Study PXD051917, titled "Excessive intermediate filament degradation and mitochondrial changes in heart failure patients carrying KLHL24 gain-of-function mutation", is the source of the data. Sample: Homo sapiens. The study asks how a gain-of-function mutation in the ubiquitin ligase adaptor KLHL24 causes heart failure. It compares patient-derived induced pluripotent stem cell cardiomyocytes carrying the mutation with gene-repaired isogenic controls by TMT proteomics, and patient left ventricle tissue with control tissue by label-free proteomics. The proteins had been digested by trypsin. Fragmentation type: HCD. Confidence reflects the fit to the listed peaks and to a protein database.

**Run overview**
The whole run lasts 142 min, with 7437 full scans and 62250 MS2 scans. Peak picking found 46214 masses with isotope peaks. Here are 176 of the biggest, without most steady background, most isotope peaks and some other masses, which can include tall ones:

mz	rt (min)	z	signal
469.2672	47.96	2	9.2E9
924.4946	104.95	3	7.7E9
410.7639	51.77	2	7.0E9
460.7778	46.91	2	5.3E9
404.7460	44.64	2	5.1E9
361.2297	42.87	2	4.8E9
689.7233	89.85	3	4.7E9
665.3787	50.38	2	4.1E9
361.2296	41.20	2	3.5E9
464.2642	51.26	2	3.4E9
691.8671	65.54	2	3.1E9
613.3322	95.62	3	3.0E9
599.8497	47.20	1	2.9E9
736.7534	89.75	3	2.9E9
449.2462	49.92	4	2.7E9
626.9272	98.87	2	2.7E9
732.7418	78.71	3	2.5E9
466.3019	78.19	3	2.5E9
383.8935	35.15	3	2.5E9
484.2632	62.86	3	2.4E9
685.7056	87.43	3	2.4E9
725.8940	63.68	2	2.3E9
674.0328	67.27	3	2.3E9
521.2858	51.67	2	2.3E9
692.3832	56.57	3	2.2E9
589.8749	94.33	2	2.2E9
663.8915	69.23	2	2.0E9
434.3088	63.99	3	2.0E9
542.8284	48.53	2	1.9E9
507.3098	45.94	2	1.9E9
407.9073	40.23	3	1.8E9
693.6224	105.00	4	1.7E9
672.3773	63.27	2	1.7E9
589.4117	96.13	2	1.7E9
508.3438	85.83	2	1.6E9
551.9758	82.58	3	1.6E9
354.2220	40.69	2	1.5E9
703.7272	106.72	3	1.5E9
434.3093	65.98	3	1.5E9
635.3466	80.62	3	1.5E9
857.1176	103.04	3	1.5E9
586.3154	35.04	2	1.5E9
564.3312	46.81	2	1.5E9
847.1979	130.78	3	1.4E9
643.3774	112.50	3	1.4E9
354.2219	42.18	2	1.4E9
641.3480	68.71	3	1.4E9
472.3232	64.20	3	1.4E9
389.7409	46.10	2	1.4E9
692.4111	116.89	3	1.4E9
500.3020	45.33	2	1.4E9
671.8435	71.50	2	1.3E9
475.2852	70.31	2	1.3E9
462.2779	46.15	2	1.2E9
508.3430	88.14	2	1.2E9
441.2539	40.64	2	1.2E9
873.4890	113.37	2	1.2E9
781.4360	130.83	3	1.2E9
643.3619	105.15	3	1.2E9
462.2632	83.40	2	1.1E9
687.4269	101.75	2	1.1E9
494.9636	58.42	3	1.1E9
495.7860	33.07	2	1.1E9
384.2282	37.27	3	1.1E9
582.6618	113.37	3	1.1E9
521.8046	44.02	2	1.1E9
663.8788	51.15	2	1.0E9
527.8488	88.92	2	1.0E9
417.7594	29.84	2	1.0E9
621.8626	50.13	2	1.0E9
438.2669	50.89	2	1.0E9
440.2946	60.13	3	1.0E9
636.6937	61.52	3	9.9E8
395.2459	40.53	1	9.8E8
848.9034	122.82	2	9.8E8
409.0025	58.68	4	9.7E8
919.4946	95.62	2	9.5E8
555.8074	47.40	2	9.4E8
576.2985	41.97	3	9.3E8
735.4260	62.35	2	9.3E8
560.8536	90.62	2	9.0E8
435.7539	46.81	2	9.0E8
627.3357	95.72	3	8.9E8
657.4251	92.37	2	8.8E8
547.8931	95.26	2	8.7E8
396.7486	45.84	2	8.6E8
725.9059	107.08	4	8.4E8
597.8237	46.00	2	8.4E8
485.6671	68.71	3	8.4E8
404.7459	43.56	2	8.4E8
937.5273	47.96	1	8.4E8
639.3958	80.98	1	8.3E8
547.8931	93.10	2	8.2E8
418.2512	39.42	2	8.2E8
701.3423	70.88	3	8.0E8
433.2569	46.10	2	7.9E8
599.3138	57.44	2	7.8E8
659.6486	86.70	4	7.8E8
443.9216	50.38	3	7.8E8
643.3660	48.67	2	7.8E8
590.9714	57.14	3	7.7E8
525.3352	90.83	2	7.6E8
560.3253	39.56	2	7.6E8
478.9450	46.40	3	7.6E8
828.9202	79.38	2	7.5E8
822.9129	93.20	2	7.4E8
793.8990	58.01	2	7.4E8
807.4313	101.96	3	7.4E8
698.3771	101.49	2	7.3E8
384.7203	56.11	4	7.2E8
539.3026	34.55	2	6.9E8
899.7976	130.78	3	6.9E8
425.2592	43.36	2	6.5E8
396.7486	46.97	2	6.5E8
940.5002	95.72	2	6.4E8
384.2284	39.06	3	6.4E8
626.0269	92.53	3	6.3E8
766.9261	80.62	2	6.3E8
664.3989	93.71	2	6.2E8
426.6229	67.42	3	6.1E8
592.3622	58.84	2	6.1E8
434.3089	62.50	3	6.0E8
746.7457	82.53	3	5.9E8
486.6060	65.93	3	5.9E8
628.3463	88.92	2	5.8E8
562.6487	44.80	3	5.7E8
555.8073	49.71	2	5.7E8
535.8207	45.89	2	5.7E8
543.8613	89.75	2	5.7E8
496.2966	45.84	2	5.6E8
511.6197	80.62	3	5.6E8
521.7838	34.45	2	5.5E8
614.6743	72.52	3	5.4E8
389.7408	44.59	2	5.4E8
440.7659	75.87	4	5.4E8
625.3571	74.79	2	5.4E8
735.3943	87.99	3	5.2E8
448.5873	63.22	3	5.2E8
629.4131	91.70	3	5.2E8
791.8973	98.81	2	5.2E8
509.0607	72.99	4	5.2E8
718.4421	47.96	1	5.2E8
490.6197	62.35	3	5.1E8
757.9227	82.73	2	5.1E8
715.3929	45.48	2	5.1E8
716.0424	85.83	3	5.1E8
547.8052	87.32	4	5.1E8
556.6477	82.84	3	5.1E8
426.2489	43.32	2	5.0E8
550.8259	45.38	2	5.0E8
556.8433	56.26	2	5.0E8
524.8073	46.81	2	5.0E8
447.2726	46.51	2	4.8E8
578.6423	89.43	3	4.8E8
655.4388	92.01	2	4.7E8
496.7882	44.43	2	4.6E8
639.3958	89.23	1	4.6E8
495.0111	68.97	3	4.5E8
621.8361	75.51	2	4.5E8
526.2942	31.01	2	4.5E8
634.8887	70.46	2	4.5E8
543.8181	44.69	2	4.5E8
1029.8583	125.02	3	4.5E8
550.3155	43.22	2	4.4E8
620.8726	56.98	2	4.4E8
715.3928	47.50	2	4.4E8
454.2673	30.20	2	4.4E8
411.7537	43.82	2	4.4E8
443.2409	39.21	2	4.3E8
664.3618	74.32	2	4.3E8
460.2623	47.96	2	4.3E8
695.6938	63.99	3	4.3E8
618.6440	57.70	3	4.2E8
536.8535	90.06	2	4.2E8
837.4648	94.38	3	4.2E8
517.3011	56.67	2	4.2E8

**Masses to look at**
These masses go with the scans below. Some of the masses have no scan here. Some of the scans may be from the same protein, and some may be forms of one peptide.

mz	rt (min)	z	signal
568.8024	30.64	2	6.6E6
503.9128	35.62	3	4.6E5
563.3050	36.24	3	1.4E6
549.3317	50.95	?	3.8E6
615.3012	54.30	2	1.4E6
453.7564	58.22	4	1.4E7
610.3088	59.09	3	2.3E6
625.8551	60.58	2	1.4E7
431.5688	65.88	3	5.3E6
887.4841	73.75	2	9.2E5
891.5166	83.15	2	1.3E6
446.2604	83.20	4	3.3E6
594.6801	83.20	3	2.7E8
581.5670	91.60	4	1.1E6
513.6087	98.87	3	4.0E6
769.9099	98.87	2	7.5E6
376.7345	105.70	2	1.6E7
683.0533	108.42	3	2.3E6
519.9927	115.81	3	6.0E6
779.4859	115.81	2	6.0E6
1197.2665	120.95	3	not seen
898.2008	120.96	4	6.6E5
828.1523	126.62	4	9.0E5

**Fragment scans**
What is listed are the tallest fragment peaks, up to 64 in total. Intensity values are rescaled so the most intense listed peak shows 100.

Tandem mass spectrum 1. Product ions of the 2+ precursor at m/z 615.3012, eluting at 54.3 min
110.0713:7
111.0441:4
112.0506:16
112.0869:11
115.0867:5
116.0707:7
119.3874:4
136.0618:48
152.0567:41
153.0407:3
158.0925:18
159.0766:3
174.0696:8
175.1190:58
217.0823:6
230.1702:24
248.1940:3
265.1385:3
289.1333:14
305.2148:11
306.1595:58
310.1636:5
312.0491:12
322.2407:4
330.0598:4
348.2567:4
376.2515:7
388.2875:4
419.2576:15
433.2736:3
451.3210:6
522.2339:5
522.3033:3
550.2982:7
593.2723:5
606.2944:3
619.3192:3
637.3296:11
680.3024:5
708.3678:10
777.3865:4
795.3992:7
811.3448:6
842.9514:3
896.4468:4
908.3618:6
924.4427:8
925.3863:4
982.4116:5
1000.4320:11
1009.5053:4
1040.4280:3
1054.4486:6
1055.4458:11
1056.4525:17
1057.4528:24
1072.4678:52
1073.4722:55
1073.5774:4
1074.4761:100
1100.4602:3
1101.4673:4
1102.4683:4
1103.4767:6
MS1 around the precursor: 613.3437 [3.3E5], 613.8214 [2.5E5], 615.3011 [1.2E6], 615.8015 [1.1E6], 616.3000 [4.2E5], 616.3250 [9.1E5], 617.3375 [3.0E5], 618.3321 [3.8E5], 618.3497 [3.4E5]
Assigned peaks:
- y1 +R, 175.12
- y2 +M, 306.16
- y4 +SE, 522.23
- y5 +A, 593.27
- y6 +S, 680.30
- y7 +M, 811.34
- b1 +[+304.2071]-N, 419.26
- b2 +M, 550.30
- b3 +S, 637.33
- b4 +A, 708.37
- b5 +S, 795.40
- b6 +E, 924.44
- y1-NH3, 158.09
- y2-NH3, 289.13
- b3-H2O, 619.32
- b5-H2O, 777.39
- a2, 522.30
- a6, 896.45
- prec-H2O++, 606.29
- immonium R-NH3, 112.09
- whole tag, 305.21
Peptide candidates:
- [+304.2071]-NMSASEMR (0.99)
Protein: Spastin (SPAST, Q9UBP0)

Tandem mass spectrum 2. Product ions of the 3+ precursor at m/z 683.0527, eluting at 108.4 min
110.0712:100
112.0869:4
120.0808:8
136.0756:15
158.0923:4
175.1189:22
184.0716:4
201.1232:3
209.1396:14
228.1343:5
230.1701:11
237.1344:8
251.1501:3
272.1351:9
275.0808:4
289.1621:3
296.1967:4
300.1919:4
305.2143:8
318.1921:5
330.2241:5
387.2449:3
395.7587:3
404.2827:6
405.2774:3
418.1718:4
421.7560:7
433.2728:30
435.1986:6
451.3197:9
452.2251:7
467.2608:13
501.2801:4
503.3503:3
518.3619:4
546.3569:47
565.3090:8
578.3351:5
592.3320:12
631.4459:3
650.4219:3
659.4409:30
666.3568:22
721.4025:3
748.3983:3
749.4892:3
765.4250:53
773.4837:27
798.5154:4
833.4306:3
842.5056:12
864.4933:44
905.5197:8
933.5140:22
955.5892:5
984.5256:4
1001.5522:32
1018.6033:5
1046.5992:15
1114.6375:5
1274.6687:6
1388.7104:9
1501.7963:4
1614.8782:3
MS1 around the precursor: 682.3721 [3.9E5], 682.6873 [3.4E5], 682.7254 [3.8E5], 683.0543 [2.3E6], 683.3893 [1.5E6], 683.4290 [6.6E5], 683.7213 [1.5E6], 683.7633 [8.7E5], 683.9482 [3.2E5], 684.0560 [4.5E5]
Assigned peaks:
- y1 +R, 175.12
- y2 +N, 289.16
- y3 +Y, 452.23
- y4 +L, 565.31
- y5 +T, 666.36
- y6 +V, 765.43
- y7 +V, 864.49
- y8 +H, 1001.55
- y8++, 501.28
- y9 +L, 1114.64
- y10 +C[+57.0215], 1274.67
- y11 +N, 1388.71
- y12 +L, 1501.80
- y13 +L, 1614.88
- b1 +[+304.2071]-Q, 433.27
- b2 +L, 546.36
- b3 +L, 659.44
- b4 +N, 773.48
- b5 +C[+57.0215], 933.51
- b6 +L, 1046.60
- b7++ +H, 592.33
- y1-NH3, 158.09
- y2-NH3, 272.14
- y3-NH3, 435.20
- y6-NH3, 748.40
- y8-NH3, 984.53
- a1, 405.28
- a2, 518.36
- a3, 631.45
- a5, 905.52
- a6, 1018.60
- internal-VT, 201.12
- internal-HV-CO, 209.14
- internal-LN, 228.13
- internal-HV, 237.13
- internal-LH, 251.15
- internal-NC[+57.0215], 275.08
- internal-VVT, 300.19
- immonium H, 110.07
- immonium R-NH3, 112.09
- immonium Y, 136.08
- whole tag, 305.21
Peptide candidates:
- [+304.2071]-QLLNC[+57.0215]LHVVTLYNR (0.99)
Protein: Glycogen phosphorylase, brain form (PYGB, P11216)

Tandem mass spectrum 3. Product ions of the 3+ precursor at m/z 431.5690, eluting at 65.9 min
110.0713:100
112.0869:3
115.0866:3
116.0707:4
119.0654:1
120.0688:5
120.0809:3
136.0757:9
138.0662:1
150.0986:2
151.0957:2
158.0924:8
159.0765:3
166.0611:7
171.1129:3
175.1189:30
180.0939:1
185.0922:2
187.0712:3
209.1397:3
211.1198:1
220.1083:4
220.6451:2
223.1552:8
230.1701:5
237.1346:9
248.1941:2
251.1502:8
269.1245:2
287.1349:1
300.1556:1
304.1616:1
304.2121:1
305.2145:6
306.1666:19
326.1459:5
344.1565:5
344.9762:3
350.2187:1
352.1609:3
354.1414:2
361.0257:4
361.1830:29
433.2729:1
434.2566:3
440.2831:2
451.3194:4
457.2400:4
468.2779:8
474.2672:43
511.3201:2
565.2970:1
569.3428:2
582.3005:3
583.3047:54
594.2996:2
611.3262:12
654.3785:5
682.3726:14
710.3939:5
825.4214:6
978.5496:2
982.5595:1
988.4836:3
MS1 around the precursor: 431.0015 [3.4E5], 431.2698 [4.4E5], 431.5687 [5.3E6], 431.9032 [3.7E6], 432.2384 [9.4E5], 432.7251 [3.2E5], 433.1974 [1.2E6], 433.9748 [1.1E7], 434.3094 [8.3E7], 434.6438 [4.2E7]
Assigned peaks:
- y1 +R, 175.12
- y2 +E, 304.16
- y3 +G, 361.18
- y4 +L, 474.27
- y5 +H, 611.33
- y5++, 306.17
- y6 +V, 710.39
- y7 +D, 825.42
- b1 +[+304.2071]-Y, 468.28
- b2 +D, 583.30
- b3 +V, 682.37
- y1-NH3, 158.09
- y2-NH3, 287.13
- y3-NH3, 344.16
- y4-NH3, 457.24
- y5-NH3, 594.30
- b2-H2O, 565.30
- a1, 440.28
- a3, 654.38
- internal-GE-CO, 159.08
- internal-LG, 171.11
- internal-GE, 187.07
- internal-VH-CO, 209.14
- internal-HL-CO, 223.16
- internal-VH, 237.13
- internal-HL, 251.15
- internal-LGE, 300.16
- internal-VHL, 350.22
- internal-DVH, 352.16
- immonium H, 110.07
- immonium R-NH3, 112.09
- immonium Y, 136.08
- whole tag, 305.21
Peptide candidates:
- [+304.2071]-YDVHLGER (0.99)
Protein: Triacylglycerol hydrolase DDHD2 (DDHD2, O94830)

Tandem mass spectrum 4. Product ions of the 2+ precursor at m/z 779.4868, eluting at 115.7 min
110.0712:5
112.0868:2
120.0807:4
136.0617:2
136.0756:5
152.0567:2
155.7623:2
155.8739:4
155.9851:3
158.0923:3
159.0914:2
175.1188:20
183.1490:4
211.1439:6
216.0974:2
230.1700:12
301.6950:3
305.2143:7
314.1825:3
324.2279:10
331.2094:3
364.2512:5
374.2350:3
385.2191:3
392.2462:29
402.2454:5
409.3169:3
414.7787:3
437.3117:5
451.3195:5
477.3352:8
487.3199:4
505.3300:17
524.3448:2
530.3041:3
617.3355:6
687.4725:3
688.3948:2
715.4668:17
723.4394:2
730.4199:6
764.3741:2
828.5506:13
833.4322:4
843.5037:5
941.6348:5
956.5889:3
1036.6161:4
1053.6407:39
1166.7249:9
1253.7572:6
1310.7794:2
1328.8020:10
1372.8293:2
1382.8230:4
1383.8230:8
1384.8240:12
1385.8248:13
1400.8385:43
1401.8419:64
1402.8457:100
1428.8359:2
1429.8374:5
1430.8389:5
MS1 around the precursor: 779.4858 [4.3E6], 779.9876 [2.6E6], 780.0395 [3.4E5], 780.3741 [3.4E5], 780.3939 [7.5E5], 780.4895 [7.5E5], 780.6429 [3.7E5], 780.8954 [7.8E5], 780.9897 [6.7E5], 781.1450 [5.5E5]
Assigned peaks:
- y1 +R, 175.12
- y3 +GV, 331.21
- y4 +A, 402.25
- y5 +Q, 530.30
- y6 +S, 617.34
- y7 +L, 730.42
- y8 +L, 843.50
- y9 +L, 956.59
- y10 +P, 1053.64
- y11 +L, 1166.72
- b1 +[+304.2071]-S, 392.25
- b2 +L, 505.33
- b4 +PL, 715.47
- b5 +L, 828.55
- b6 +L, 941.63
- y1-NH3, 158.09
- y3-NH3, 314.18
- y4-NH3, 385.22
- y10-NH3, 1036.62
- b2-H2O, 487.32
- a1, 364.25
- a2, 477.34
- a4, 687.47
- internal-LPL, 324.23
- internal-LPLL, 437.31
- internal-PLLLS, 524.34
- immonium R-NH3, 112.09
- whole tag, 305.21
Peptide candidates:
- [+304.2071]-SLPLLLSQAGVR (0.99)
Protein: N-sulphoglucosamine sulphohydrolase (SGSH, P51688)

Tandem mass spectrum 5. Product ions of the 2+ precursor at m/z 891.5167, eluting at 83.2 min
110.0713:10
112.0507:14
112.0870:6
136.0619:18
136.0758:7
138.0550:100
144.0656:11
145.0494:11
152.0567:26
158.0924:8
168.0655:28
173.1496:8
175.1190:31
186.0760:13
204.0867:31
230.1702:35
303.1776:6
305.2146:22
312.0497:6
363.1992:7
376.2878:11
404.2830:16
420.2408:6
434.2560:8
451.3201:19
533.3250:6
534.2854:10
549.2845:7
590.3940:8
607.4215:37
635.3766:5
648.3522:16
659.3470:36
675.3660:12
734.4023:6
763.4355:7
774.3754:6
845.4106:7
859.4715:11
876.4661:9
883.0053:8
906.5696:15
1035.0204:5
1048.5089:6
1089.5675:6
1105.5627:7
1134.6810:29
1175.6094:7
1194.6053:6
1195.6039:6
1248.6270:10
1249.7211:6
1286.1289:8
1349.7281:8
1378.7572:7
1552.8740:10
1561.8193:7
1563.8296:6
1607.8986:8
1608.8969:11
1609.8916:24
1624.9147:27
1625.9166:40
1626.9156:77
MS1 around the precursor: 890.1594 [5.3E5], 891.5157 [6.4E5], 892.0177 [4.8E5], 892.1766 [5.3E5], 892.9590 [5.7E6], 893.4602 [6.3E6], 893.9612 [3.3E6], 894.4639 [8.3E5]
Assigned peaks:
- y1 +K[+304.2071], 451.32
- y2 +R, 607.42
- y5 +ALD, 906.57
- y7 +VE, 1134.68
- y9 +ED, 1378.76
- b1 +[+304.2071]-V, 404.28
- b2 +E, 533.33
- b3 +D, 648.35
- b5 +VE, 876.47
- b8 +ALD, 1175.61
- y2-NH3, 590.39
- a1, 376.29
- prec-NH3++, 883.01
- immonium R-NH3, 112.09
- whole tag, 305.21
Peptide candidates:
- [+304.2071]-VEDVEALDRK[+304.2071] (0.99)
Protein: Glycogen phosphorylase, brain form (PYGB, P11216)

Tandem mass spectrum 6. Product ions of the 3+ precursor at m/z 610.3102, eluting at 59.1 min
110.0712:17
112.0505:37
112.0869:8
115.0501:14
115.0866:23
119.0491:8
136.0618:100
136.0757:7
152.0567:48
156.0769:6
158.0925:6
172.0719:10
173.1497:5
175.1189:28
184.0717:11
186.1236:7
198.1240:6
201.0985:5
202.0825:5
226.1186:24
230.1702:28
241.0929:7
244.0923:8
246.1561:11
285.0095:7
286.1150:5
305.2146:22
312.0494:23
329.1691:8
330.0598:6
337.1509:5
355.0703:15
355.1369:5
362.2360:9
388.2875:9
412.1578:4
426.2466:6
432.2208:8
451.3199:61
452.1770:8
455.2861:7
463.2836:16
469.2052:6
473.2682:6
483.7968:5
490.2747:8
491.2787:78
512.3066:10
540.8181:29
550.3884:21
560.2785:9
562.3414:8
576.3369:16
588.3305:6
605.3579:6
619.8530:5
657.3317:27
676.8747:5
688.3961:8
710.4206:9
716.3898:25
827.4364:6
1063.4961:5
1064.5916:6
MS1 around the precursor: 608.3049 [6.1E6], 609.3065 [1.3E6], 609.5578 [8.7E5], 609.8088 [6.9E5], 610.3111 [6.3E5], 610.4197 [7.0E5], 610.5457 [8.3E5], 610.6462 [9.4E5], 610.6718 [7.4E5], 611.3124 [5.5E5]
Assigned peaks:
- y1 +K[+304.2071], 451.32
- y2 +V, 550.39
- y3 +C[+57.0215], 710.42
- b1 +[+304.2071]-G, 362.24
- b2 +E, 491.28
- b3 +P, 588.33
- b4 +Q, 716.39
- b2-H2O, 473.27
- a2, 463.28
- a4, 688.40
- internal-PQQD, 469.21
- whole tag, 305.21
Peptide candidates:
- [+304.2071]-GEPQQDC[+57.0215]C[+57.0215]VK[+304.2071] (0.99)
Protein: Histone-lysine N-methyltransferase EHMT1 (EHMT1, Q9H9B1)

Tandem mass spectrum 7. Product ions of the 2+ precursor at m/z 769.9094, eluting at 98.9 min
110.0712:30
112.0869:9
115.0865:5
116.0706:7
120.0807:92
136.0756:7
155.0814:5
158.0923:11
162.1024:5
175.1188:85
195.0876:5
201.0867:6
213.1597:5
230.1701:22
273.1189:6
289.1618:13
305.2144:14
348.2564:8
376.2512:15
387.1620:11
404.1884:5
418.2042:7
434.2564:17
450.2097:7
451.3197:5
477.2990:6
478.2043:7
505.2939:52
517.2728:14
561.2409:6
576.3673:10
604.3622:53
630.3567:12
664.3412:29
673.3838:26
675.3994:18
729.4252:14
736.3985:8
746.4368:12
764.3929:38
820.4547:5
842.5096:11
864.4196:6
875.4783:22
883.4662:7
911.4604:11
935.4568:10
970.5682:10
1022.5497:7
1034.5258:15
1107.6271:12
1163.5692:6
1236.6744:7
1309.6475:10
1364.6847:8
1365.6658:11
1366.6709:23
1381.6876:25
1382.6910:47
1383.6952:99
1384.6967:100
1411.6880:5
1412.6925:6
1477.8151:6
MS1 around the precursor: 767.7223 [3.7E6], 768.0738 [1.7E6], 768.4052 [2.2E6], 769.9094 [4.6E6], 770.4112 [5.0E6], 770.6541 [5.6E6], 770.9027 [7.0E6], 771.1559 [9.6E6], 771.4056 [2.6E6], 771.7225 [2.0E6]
Assigned peaks:
- y1 +R, 175.12
- y3 +ND, 404.19
- y4 +L, 517.27
- y5 +F, 664.34
- y7 +AE, 864.42
- y8 +A, 935.46
- y9 +V, 1034.53
- y10 +E, 1163.57
- b1 +[+304.2071]-A, 376.25
- b2 +E, 505.29
- b3 +V, 604.36
- b4 +A, 675.40
- b5 +A, 746.44
- b6 +E, 875.48
- b7 +F, 1022.55
- y1-NH3, 158.09
- y2-NH3, 273.12
- y3-NH3, 387.16
- a1, 348.26
- a2, 477.30
- a3, 576.37
- internal-AE, 201.09
- immonium R-NH3, 112.09
- immonium F, 120.08
- whole tag, 305.21
Peptide candidates:
- [+304.2071]-AEVAAEFLNDR (0.99)
Protein: NEDD8-activating enzyme E1 catalytic subunit (UBA3, Q8TBC4)
Further peaks fit a co-eluting peptide: [+304.2071]-EAVC[+57.0215]FIPGEGHTLQEHQIVLVEGGR (4+), giving y3 289.16, y4 418.20, y6 630.36, y7 729.43, b4 764.39, y8 842.51, b5 911.46, y9 970.57, y10 1107.63, y11 1236.67, b10 1364.68, y13 1477.82

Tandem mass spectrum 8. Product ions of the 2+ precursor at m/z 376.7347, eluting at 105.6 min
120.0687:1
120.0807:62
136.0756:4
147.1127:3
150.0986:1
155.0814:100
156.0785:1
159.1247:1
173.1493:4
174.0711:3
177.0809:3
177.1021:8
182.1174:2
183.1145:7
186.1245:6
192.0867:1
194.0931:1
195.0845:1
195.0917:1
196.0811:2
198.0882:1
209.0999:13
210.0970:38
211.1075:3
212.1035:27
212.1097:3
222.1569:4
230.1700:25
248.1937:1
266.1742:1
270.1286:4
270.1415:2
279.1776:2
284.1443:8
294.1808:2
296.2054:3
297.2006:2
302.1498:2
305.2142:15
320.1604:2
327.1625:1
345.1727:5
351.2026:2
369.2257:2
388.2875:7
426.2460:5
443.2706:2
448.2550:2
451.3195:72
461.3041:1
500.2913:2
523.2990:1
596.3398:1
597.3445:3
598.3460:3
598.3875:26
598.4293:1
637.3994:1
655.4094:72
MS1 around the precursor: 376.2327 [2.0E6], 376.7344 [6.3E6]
Assigned peaks: none made
Peptide candidates: unidentified

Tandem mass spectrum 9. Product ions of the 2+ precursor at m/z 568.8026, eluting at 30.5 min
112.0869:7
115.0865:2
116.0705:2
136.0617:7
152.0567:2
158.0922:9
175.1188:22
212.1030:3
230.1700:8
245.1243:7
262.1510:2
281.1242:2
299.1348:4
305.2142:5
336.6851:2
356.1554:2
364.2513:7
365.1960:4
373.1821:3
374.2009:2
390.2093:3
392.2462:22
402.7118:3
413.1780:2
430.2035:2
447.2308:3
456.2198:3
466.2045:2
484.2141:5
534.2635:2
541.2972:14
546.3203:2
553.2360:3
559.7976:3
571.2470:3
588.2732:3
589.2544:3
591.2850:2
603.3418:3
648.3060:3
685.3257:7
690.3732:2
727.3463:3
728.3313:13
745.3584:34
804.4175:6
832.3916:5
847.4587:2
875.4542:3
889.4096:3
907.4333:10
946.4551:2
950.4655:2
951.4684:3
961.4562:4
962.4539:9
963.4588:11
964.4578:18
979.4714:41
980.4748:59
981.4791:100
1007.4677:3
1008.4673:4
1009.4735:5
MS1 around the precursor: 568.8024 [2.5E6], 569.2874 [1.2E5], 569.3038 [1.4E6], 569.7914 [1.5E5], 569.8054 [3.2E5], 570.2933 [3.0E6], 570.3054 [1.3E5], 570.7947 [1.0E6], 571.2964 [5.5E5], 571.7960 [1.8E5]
Assigned peaks:
- y1 +R, 175.12
- y2 +S, 262.15
- y4 +GA, 390.21
- y5 +G, 447.23
- y6 +S, 534.26
- y7 +G, 591.29
- y8 +G, 648.31
- y9 +P, 745.36
- y9++, 373.18
- b1 +[+304.2071]-S, 392.25
- b3 +PG, 546.32
- b4 +G, 603.34
- b5 +S, 690.37
- b7 +GG, 804.42
- b8 +A, 875.45
- y1-NH3, 158.09
- y2-NH3, 245.12
- y5-NH3, 430.20
- y9-H2O, 727.35
- y9-NH3, 728.33
- a1, 364.25
- a8, 847.46
- prec-H2O++, 559.80
- internal-PGG, 212.10
- internal-PGGS, 299.13
- internal-PGGSG, 356.16
- internal-PGGSGG, 413.18
- immonium R-NH3, 112.09
- whole tag, 305.21
Peptide candidates:
- [+304.2071]-SPGGSGGASR (0.99)
Protein: Endoplasmic reticulum metallopeptidase 1 (ERMP1, Q7Z2K6)

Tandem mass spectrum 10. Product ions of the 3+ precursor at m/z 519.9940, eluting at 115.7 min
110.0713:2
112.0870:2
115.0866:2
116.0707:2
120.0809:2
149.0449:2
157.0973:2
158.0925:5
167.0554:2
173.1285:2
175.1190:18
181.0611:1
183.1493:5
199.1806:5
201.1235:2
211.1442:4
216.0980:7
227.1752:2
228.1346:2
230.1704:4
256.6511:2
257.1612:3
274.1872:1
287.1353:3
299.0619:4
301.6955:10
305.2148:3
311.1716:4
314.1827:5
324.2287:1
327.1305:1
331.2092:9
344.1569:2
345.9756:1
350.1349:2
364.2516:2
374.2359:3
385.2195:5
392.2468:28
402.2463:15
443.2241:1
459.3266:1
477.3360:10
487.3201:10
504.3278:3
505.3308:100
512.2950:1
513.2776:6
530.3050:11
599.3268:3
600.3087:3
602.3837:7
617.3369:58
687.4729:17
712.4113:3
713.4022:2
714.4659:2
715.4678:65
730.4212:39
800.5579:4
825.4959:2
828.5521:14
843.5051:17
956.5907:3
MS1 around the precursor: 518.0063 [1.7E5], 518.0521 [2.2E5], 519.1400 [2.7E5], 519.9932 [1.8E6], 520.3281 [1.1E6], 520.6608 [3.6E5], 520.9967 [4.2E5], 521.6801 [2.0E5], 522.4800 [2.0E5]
The same neutral mass as scan 4, at another charge and at about the same time. Recurring here: scan 4's y1, y3, y4, y5, y6, y7, y8 and y9.
Assigned peaks:
- y1 +R, 175.12
- y2 +V, 274.19
- y3 +G, 331.21
- y4 +A, 402.25
- y5 +Q, 530.31
- y6 +S, 617.34
- y7 +L, 730.42
- y8 +L, 843.51
- y9 +L, 956.59
- b1 +[+304.2071]-S, 392.25
- b2 +L, 505.33
- b3 +P, 602.38
- b4 +L, 715.47
- b5 +L, 828.55
- y1-NH3, 158.09
- y2-NH3, 257.16
- y3-NH3, 314.18
- y4-NH3, 385.22
- y5-NH3, 513.28
- y6-H2O, 599.33
- y6-NH3, 600.31
- y7-H2O, 712.41
- y8-H2O, 825.50
- b2-H2O, 487.32
- a1, 364.25
- a2, 477.34
- a4, 687.47
- a5, 800.56
- internal-GV, 157.10
- internal-LS-CO, 173.13
- internal-LP-CO, 183.15
- internal-LL-CO, 199.18
- internal-LS, 201.12
- internal-LP, 211.14
- internal-SQ, 216.10
- internal-LL, 227.18
- internal-AGV, 228.13
- internal-SQA, 287.14
- internal-LPL, 324.23
- internal-SQAG, 344.16
- immonium R-NH3, 112.09
- whole tag, 305.21
Peptide candidates:
- [+304.2071]-SLPLLLSQAGVR (0.99)
Protein: N-sulphoglucosamine sulphohydrolase (SGSH, P51688)

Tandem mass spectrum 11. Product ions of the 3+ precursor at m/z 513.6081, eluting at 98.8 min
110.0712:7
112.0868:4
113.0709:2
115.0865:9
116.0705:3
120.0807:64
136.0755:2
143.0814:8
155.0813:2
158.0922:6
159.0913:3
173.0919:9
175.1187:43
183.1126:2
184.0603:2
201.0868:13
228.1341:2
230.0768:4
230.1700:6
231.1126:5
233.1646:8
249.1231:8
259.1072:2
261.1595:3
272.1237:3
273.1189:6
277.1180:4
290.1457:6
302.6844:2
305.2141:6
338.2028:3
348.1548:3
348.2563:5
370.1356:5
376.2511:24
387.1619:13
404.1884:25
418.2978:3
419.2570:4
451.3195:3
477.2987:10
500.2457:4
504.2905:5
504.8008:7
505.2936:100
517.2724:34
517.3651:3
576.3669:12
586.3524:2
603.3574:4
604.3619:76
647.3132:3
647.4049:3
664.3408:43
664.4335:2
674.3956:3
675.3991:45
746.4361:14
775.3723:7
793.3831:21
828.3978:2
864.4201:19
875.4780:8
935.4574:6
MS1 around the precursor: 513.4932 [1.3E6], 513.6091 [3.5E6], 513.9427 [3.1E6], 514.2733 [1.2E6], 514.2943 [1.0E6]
Same neutral mass as scan 7, in a different charge state and at about the same time. The peaks in common include scan 7's b5, b6, y1, y3, y4, y5, y7 and y8.
Assigned peaks:
- y1 +R, 175.12
- y2 +D, 290.15
- y3 +N, 404.19
- y4 +L, 517.27
- y5 +F, 664.34
- y6 +E, 793.38
- y7 +A, 864.42
- y8 +A, 935.46
- b1 +[+304.2071]-A, 376.25
- b2 +E, 505.29
- b3 +V, 604.36
- b4 +A, 675.40
- b5 +A, 746.44
- b6 +E, 875.48
- y1-NH3, 158.09
- y2-NH3, 273.12
- y3-NH3, 387.16
- y4-NH3, 500.25
- y5-NH3, 647.31
- y6-H2O, 775.37
- b3-H2O, 586.35
- a1, 348.26
- a2, 477.30
- a3, 576.37
- a4, 647.40
- internal-AA-CO, 115.09
- internal-AA, 143.08
- internal-AE-CO, 173.09
- internal-AE, 201.09
- internal-LN, 228.13
- internal-ND, 230.08
- internal-FL-CO, 233.16
- internal-EF-CO, 249.12
- internal-EF-H2O, 259.11
- internal-FL, 261.16
- internal-AAE, 272.12
- internal-EF, 277.12
- internal-AEF, 348.15
- immonium R-NH3, 112.09
- immonium F, 120.08
- whole tag, 305.21
Peptide candidates:
- [+304.2071]-AEVAAEFLNDR (0.99)
Protein: NEDD8-activating enzyme E1 catalytic subunit (UBA3, Q8TBC4)

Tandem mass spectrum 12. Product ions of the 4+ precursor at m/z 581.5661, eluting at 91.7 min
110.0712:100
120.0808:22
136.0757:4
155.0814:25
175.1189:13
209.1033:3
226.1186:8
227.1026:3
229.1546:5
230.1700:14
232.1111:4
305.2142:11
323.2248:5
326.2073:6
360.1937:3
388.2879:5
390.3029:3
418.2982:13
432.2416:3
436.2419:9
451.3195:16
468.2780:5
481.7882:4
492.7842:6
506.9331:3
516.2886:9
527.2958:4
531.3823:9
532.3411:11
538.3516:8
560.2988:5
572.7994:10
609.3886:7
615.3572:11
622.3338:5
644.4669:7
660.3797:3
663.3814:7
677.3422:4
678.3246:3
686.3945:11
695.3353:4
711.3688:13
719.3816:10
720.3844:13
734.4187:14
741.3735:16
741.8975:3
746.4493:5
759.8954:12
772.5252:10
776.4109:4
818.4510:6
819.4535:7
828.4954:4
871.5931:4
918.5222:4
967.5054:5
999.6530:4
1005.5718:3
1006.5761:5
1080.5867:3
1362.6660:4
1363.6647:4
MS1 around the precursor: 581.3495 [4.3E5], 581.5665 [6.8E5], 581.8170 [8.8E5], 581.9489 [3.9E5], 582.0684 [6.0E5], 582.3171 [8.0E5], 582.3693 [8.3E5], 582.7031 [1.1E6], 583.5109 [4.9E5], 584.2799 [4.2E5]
Assigned peaks:
- y1 +R, 175.12
- y5, 516.29
- y6 +V, 615.36
- y7 +A, 686.39
- y10 +GSH, 967.51
- y11 +I, 1080.59
- b1 +[+304.2071]-I, 418.30
- b2 +N, 532.34
- b3 +M, 663.38
- b4 +A, 734.42
- b5++ +H, 436.24
- b6++ +L, 492.78
- b7++ +C[+57.0215], 572.80
- b8++ +V, 622.33
- b11-H2O++, 741.90
- a1, 390.30
- internal-AH, 209.10
- immonium H, 110.07
- whole tag, 305.21
Peptide candidates:
- [+304.2071]-INMAHLC[+57.0215]VIGSHAVNGVAR (0.99)
Protein: Glycogen phosphorylase, brain form (PYGB, P11216)

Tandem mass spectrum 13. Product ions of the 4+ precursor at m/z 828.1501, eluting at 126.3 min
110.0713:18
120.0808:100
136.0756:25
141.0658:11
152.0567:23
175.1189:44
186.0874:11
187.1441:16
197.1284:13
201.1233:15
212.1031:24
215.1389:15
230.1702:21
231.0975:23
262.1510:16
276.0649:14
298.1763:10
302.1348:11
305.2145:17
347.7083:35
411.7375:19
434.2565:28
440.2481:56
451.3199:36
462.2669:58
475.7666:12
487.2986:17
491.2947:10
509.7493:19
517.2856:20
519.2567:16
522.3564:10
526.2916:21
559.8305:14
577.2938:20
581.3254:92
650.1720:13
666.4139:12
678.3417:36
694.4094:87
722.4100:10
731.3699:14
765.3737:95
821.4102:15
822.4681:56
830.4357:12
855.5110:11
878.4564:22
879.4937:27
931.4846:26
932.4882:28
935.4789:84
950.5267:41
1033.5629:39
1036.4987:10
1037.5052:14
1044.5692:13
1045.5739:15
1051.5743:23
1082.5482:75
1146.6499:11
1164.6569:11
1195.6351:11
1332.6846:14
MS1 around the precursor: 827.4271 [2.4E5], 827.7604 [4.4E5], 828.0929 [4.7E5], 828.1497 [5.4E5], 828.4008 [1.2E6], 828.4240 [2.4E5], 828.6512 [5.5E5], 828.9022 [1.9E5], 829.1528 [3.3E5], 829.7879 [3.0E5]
Assigned peaks:
- y1 +R, 175.12
- y2 +S, 262.15
- y4 +SL, 462.27
- y5 +D, 577.29
- y6 +T, 678.34
- y7 +S, 765.37
- y8 +L, 878.46
- y9 +G, 935.48
- y10 +F, 1082.55
- y11 +I, 1195.64
- b1 +[+304.2071]-E, 434.26
- b2 +F, 581.33
- b3 +L, 694.41
- b4 +Q, 822.47
- b5 +G, 879.49
- b6 +A, 950.53
- b7 +T, 1051.57
- b8 +I, 1164.66
- b7-H2O, 1033.56
- b8-H2O, 1146.65
- a3, 666.41
- internal-QG, 186.09
- internal-TI-CO, 187.14
- internal-TI-H2O, 197.13
- internal-LS, 201.12
- internal-TI, 215.14
- internal-TE, 231.10
- internal-C[+57.0215]D, 276.06
- internal-TEA, 302.13
- immonium F, 120.08
- whole tag, 305.21
Peptide candidates:
- [+304.2071]-EFLQGATITEAC[+57.0215]DGSDDIFGLSTDSLSR (0.99)
Protein: Rab-3A-interacting protein (RAB3IP, Q96QF0)

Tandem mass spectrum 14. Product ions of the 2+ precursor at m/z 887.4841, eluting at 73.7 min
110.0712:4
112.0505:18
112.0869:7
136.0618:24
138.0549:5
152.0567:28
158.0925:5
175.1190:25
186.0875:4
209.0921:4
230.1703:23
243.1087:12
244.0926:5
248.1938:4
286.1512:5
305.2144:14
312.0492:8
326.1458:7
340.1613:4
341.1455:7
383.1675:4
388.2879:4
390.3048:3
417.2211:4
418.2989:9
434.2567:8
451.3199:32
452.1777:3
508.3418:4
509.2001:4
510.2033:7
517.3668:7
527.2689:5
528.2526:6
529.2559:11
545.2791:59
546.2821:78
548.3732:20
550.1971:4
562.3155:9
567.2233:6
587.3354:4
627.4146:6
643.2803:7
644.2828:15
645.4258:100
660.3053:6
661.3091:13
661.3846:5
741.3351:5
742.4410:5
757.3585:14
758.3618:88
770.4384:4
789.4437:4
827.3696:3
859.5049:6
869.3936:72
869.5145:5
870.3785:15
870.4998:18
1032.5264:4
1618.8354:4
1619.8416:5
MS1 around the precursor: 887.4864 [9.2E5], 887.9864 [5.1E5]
Assigned peaks:
- y1 +K[+304.2071], 451.32
- y2 +G, 508.34
- y4 +FS, 742.44
- b1 +[+304.2071]-E, 434.26
- b2 +Q, 562.32
- b3 +V, 661.38
- b4 +Q, 789.44
- b6 +QD, 1032.53
- whole tag, 305.21
Peptide candidates:
- [+304.2071]-EQVQQDFSGK[+304.2071] (0.90)
Protein: Ankyrin-2 (ANK2, Q01484)

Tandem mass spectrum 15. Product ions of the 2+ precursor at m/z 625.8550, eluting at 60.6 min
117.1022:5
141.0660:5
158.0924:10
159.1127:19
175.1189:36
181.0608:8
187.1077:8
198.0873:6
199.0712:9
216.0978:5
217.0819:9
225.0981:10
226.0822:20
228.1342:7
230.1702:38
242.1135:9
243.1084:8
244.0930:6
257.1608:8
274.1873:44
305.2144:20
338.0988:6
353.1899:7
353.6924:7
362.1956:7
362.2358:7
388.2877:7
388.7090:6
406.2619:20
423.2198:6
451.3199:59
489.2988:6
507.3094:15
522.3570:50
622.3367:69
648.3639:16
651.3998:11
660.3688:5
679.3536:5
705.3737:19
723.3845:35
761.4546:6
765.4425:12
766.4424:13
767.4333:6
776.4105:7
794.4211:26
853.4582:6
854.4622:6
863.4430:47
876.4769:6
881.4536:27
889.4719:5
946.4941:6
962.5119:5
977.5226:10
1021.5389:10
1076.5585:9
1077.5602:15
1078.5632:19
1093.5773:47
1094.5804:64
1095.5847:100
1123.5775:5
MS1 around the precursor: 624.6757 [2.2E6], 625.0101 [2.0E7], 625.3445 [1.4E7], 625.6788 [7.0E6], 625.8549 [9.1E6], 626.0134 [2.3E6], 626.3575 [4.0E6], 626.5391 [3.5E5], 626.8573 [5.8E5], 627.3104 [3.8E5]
Assigned peaks:
- y1 +R, 175.12
- y2 +V, 274.19
- y6, 660.37
- y9 +AGT, 889.47
- b1 +[+304.2071]-G, 362.24
- b5, 648.36
- b6 +L, 761.45
- b8 +SE, 977.52
- y1-NH3, 158.09
- y2-NH3, 257.16
- whole tag, 305.21
Peptide candidates:
- [+304.2071]-GAGTGLSEVR (0.90)
Protein: Endoplasmic reticulum metallopeptidase 1 (ERMP1, Q7Z2K6)

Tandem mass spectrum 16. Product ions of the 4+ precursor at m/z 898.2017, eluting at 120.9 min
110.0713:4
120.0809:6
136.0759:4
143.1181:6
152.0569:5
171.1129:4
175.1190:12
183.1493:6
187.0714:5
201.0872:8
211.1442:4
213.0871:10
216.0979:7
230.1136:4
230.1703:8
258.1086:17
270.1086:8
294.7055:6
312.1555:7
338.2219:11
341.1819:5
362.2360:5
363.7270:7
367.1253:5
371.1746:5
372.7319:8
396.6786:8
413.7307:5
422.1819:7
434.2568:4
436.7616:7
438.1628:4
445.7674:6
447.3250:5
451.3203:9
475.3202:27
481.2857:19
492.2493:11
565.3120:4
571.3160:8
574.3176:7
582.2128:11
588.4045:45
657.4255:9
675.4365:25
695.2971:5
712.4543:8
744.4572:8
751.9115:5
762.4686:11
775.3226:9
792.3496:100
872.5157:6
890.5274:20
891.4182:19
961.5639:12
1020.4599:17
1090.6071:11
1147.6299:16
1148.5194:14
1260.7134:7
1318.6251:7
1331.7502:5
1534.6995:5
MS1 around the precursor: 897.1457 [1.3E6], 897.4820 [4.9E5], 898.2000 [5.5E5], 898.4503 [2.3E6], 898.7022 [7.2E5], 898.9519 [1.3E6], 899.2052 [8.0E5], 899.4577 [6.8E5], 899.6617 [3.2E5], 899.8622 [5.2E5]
Assigned peaks:
- y1 +R, 175.12
- y3 +SC[+57.0215], 422.18
- y4 +C[+57.0215], 582.21
- y5 +L, 695.30
- y6 +P, 792.35
- y6++, 396.68
- y7 +V, 891.42
- y8 +E, 1020.46
- y9 +Q, 1148.52
- y11 +GL, 1318.63
- y13 +TD, 1534.70
- b1 +[+304.2071]-G, 362.24
- b2 +I, 475.32
- b3 +L, 588.40
- b4 +S, 675.44
- b5 +S, 762.47
- b6 +Q, 890.53
- b7 +A, 961.56
- b8 +E, 1090.61
- b9 +G, 1147.63
- b10 +L, 1260.71
- b11 +A, 1331.75
- y6-NH3, 775.32
- b4-H2O, 657.43
- b5-H2O, 744.46
- b6-H2O, 872.52
- a2, 447.33
- internal-GL-CO, 143.12
- internal-GL, 171.11
- internal-PL-CO, 183.15
- internal-EG, 187.07
- internal-AE, 201.09
- internal-PL, 211.14
- internal-PD, 213.09
- internal-SQ, 216.10
- internal-QE-CO, 230.11
- internal-QE, 258.11
- internal-GPD, 270.11
- internal-PDV, 312.16
- internal-PLC[+57.0215], 371.17
Peptide candidates:
- [+304.2071]-GILSSQAEGLANGPDVLETDGLQEVPLC[+57.0215]SC[+57.0215]R (0.99)
Protein: Histone-lysine N-methyltransferase EHMT1 (EHMT1, Q9H9B1)

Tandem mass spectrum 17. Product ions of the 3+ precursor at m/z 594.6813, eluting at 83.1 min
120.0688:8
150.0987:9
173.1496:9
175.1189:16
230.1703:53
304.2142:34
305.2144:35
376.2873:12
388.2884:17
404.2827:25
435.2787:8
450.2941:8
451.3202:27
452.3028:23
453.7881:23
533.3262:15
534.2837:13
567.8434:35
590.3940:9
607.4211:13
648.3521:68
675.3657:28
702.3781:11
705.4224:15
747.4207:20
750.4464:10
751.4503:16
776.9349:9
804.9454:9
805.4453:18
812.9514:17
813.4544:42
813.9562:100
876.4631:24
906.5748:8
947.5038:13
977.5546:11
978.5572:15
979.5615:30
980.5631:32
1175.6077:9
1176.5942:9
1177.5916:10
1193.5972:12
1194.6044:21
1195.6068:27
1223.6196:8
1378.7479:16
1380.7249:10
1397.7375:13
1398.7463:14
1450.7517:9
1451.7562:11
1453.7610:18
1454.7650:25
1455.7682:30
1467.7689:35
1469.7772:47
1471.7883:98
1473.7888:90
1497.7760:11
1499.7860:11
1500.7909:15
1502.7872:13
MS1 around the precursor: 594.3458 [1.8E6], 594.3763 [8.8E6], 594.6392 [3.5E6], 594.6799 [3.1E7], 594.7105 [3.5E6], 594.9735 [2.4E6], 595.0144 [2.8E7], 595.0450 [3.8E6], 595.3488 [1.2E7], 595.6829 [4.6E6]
The same neutral mass as scan 5, in a different charge state and at about the same time. Shared peaks include that scan's b2, b3, b5, b8, y1, y2, y5 and y9.
Assigned peaks:
- y1 +K[+304.2071], 451.32
- y2 +R, 607.42
- y2++, 304.21
- y5 +ALD, 906.57
- y5++, 453.79
- y7++ +VE, 567.84
- y9 +ED, 1378.75
- b1 +[+304.2071]-V, 404.28
- b2 +E, 533.33
- b3 +D, 648.35
- b4 +V, 747.42
- b5 +E, 876.46
- b6 +A, 947.50
- b8 +LD, 1175.61
- y2-NH3, 590.39
- y3-NH3, 705.42
- a1, 376.29
- whole tag, 305.21
Peptide candidates:
- [+304.2071]-VEDVEALDRK[+304.2071] (0.99)
Protein: Glycogen phosphorylase, brain form (PYGB, P11216)

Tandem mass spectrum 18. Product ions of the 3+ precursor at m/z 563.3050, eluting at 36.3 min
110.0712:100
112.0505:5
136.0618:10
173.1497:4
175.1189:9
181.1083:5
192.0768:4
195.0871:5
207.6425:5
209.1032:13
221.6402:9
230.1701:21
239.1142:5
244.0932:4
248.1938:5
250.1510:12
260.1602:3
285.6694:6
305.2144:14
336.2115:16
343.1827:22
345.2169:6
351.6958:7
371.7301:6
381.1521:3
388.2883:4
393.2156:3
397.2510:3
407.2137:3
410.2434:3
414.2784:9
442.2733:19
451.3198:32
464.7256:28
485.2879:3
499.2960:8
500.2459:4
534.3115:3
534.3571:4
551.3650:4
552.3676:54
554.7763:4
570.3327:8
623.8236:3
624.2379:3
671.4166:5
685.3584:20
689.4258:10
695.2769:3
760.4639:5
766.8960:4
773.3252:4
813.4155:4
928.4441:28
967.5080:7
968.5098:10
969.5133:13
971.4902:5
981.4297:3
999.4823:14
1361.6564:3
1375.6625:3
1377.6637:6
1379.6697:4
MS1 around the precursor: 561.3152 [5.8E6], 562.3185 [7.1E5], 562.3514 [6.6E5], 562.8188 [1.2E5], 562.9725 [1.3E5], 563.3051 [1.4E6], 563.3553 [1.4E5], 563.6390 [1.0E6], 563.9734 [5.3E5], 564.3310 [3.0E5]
Assigned peaks:
- y1 +K[+304.2071], 451.32
- y2 +T, 552.37
- y3 +H, 689.43
- y3++, 345.22
- y4 +A, 760.46
- y9++, 623.82
- b1 +[+304.2071]-H, 442.27
- b1++, 221.64
- b2 +G, 499.30
- b2++, 250.15
- b3 +A, 570.33
- b3++, 285.67
- b4 +D, 685.36
- b4++, 343.18
- b5 +Q, 813.42
- b5++, 407.21
- b6 +D, 928.44
- b6++, 464.73
- b7 +A, 999.48
- b7++, 500.25
- y2-H2O, 534.36
- y3-H2O, 671.42
- y3-H2O++, 336.21
- y4-H2O++, 371.73
- a1, 414.28
- a7, 971.49
- internal-AH-CO, 181.11
- internal-AH, 209.10
- internal-HT, 239.11
- internal-DQ, 244.09
- immonium H, 110.07
- whole tag, 305.21
Peptide candidates:
- [+304.2071]-HGADQDAHTK[+304.2071] (0.99)
Protein: Ankyrin-2 (ANK2, Q01484)

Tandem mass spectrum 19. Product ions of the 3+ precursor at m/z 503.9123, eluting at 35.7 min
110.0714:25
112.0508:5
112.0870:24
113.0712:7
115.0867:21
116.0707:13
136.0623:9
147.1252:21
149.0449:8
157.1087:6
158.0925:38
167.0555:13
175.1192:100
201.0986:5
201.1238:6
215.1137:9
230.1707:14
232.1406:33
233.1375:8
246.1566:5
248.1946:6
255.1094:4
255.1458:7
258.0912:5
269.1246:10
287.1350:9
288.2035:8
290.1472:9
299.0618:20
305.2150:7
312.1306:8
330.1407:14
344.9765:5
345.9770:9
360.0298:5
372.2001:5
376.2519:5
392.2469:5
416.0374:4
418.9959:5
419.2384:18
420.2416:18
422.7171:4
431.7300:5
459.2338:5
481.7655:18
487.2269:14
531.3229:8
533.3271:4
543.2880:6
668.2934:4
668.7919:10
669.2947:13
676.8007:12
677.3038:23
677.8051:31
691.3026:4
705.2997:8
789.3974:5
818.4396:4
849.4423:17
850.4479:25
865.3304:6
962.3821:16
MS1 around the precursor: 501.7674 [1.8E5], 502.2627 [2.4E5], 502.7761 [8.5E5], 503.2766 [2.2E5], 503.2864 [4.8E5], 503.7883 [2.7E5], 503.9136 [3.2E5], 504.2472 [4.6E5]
Assigned peaks:
- y1 +R, 175.12
- y6, 705.30
- y7 +C[+57.0215], 865.33
- y8 +P, 962.38
- b1 +[+304.2071]-S, 392.25
- b5++, 431.73
- y1-H2O, 157.11
- y1-NH3, 158.09
- y2-NH3, 287.14
- b2-NH3, 531.32
- immonium R-NH3, 112.09
- whole tag, 305.22
Peptide candidates:
- [+304.2071]-SRPC[+57.0215]GPC[+57.0215]SER (0.99)
Protein: Isoform VEGF183 of Vascular endothelial growth factor A, long form (VEGFA, P15692-3)

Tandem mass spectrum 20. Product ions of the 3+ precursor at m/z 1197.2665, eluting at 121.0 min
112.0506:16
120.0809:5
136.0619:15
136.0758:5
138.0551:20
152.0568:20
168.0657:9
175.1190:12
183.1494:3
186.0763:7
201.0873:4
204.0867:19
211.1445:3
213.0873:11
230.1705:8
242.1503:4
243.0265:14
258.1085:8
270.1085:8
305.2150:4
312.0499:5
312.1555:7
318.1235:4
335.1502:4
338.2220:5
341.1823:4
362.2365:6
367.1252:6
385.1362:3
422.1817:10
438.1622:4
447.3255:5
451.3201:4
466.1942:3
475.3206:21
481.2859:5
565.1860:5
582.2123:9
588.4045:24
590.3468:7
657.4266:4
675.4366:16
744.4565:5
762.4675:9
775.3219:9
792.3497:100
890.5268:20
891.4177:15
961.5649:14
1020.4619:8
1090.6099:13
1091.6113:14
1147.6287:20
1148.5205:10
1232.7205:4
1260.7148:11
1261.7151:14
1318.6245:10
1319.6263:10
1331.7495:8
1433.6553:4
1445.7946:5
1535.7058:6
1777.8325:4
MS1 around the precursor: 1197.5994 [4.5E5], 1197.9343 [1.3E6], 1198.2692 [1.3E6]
The same neutral mass as scan 16, in a different charge state and at about the same time. The peaks in common include that scan's y1, y3, y4, y6, y7, y8, y9 and y11.
Assigned peaks:
- y1 +R, 175.12
- y2 +C[+57.0215], 335.15
- y3 +S, 422.18
- y4 +C[+57.0215], 582.21
- y6 +PL, 792.35
- y7 +V, 891.42
- y8 +E, 1020.46
- y9 +Q, 1148.52
- y11 +GL, 1318.62
- y12 +D, 1433.66
- b1 +[+304.2071]-G, 362.24
- b2 +I, 475.32
- b3 +L, 588.40
- b4 +S, 675.44
- b5 +S, 762.47
- b6 +Q, 890.53
- b7 +A, 961.56
- b8 +E, 1090.61
- b9 +G, 1147.63
- b10 +L, 1260.71
- b11 +A, 1331.75
- b12 +N, 1445.79
- y2-NH3, 318.12
- y4-NH3, 565.19
- y6-NH3, 775.32
- b4-H2O, 657.43
- b5-H2O, 744.46
- a2, 447.33
- a10, 1232.72
- internal-PL-CO, 183.15
- internal-AE, 201.09
- internal-PL, 211.14
- internal-PD, 213.09
- internal-LQ, 242.15
- internal-QE, 258.11
- internal-GPD, 270.11
- internal-PDV, 312.16
- whole tag, 305.22
- b8 iso1, 1091.61
- b10 iso1, 1261.72
- y11 iso1, 1319.63
Peptide candidates:
- [+304.2071]-GILSSQAEGLANGPDVLETDGLQEVPLC[+57.0215]SC[+57.0215]R (0.99)
Protein: Histone-lysine N-methyltransferase EHMT1 (EHMT1, Q9H9B1)

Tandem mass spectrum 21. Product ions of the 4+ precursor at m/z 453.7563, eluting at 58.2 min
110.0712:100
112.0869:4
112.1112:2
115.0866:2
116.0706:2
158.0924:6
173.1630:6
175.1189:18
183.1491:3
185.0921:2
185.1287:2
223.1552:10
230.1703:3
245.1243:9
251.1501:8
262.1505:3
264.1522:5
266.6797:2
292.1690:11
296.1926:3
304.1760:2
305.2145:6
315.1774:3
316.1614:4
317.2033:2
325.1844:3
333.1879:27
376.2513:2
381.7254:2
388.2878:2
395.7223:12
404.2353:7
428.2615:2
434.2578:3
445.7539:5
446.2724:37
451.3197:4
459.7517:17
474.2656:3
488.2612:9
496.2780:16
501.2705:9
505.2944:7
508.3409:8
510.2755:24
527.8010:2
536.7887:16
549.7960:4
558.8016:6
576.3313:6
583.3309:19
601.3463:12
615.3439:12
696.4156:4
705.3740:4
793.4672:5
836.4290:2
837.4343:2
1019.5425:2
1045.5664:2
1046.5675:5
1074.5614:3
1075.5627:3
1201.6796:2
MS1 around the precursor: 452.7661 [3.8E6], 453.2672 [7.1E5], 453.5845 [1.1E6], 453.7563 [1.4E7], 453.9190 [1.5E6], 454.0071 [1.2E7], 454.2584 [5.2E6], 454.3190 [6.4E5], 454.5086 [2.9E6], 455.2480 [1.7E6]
Assigned peaks:
- y1 +R, 175.12
- y2 +S, 262.15
- y3 +A, 333.19
- y4 +I, 446.27
- y5 +H, 583.33
- y5++, 292.17
- y6 +L, 696.42
- y7 +P, 793.47
- b1 +[+304.2071]-A, 376.25
- b2++ +R, 266.68
- b4++ +EE, 395.72
- b5++ +Q, 459.75
- b6 +T, 1019.54
- b6++, 510.28
- b7++ +P, 558.80
- b8++ +L, 615.34
- y1-NH3, 158.09
- y2-NH3, 245.12
- y3-H2O, 315.18
- y3-NH3, 316.16
- y4-H2O, 428.26
- b6-H2O++, 501.27
- b7-H2O++, 549.80
- internal-IA, 185.13
- internal-LH-CO, 223.16
- internal-LH, 251.15
- immonium H, 110.07
- immonium R-NH3, 112.09
- whole tag, 305.21
Peptide candidates:
- [+304.2071]-AREEQTPLHIASR (0.99)
Protein: Ankyrin-2 (ANK2, Q01484)

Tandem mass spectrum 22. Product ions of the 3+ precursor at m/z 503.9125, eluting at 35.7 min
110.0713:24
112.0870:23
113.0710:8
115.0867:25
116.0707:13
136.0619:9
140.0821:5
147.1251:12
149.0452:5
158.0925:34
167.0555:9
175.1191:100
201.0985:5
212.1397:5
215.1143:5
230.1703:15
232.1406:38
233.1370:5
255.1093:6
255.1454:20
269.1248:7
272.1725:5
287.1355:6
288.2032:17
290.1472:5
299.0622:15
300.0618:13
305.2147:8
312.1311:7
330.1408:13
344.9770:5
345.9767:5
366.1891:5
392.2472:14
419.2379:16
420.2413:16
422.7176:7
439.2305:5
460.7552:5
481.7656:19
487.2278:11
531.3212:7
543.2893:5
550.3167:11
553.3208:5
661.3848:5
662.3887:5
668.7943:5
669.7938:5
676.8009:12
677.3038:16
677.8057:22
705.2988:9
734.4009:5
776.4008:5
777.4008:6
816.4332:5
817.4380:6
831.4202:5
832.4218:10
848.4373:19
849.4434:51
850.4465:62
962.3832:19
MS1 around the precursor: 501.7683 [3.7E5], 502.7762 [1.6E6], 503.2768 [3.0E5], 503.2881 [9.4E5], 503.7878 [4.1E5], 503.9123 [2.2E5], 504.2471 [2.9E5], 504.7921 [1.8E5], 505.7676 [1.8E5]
The same precursor as scan 19 and at about the same time. The peaks in common include that scan's b1, y1, y6 and y8.
Assigned peaks:
- y1 +R, 175.12
- y6, 705.30
- y8 +PC[+57.0215], 962.38
- b1 +[+304.2071]-S, 392.25
- y1-NH3, 158.09
- y2-NH3, 287.14
- b2-NH3, 531.32
- b5-H2O++, 422.72
- immonium R-NH3, 112.09
- whole tag, 305.21
Peptide candidates:
- [+304.2071]-SRPC[+57.0215]GPC[+57.0215]SER (0.90)
Protein: Isoform VEGF183 of Vascular endothelial growth factor A, long form (VEGFA, P15692-3)

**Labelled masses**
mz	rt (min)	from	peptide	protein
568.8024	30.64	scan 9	[+304.2071]-SPGGSGGASR	ERMP1
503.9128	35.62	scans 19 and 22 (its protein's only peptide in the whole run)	[+304.2071]-SRPC[+57.0215]GPC[+57.0215]SER	VEGFA (rests on one peptide)
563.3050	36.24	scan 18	[+304.2071]-HGADQDAHTK[+304.2071]	ANK2
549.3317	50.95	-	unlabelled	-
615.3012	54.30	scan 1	[+304.2071]-NMSASEMR	SPAST
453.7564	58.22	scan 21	[+304.2071]-AREEQTPLHIASR	ANK2
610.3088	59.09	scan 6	[+304.2071]-GEPQQDC[+57.0215]C[+57.0215]VK[+304.2071]	EHMT1
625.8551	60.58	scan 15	[+304.2071]-GAGTGLSEVR	ERMP1
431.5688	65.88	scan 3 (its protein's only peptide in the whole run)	[+304.2071]-YDVHLGER	DDHD2 (rests on one peptide)
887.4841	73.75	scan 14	[+304.2071]-EQVQQDFSGK[+304.2071]	ANK2
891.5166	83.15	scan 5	[+304.2071]-VEDVEALDRK[+304.2071]	PYGB
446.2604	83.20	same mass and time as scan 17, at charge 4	[+304.2071]-VEDVEALDRK[+304.2071]	PYGB
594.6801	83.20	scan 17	[+304.2071]-VEDVEALDRK[+304.2071]	PYGB
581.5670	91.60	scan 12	[+304.2071]-INMAHLC[+57.0215]VIGSHAVNGVAR	PYGB
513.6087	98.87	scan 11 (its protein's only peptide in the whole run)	[+304.2071]-AEVAAEFLNDR	UBA3 (rests on one peptide)
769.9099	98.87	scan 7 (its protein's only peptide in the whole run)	[+304.2071]-AEVAAEFLNDR	UBA3 (rests on one peptide)
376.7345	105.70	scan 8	unlabelled	-
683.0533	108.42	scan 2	[+304.2071]-QLLNC[+57.0215]LHVVTLYNR	PYGB
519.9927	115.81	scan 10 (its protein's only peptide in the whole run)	[+304.2071]-SLPLLLSQAGVR	SGSH (rests on one peptide)
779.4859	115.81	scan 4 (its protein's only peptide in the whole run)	[+304.2071]-SLPLLLSQAGVR	SGSH (rests on one peptide)
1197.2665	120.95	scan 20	[+304.2071]-GILSSQAEGLANGPDVLETDGLQEVPLC[+57.0215]SC[+57.0215]R	EHMT1
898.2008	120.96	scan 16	[+304.2071]-GILSSQAEGLANGPDVLETDGLQEVPLC[+57.0215]SC[+57.0215]R	EHMT1
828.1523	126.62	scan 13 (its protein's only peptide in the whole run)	[+304.2071]-EFLQGATITEAC[+57.0215]DGSDDIFGLSTDSLSR	RAB3IP (rests on one peptide)

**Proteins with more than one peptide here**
- Scans 2, 5, 12 and 17: 3 peptides of Glycogen phosphorylase, brain form (PYGB, P11216). These scans cover residues 440-458, 577-590 and 716-725 of its 843 residues.
- Scans 6, 16 and 20: 2 peptides of Histone-lysine N-methyltransferase EHMT1 (EHMT1, Q9H9B1). These scans cover residues 13-22 and 493-523 of its 1298 residues.
- Scans 9 and 15: 2 peptides of Endoplasmic reticulum metallopeptidase 1 (ERMP1, Q7Z2K6). These scans cover residues 53-72 of its 904 residues.
- Scans 14, 18 and 21: 3 peptides of Ankyrin-2 (ANK2, Q01484). These scans cover residues 494-506, 717-726 and 3747-3756 of its 3957 residues.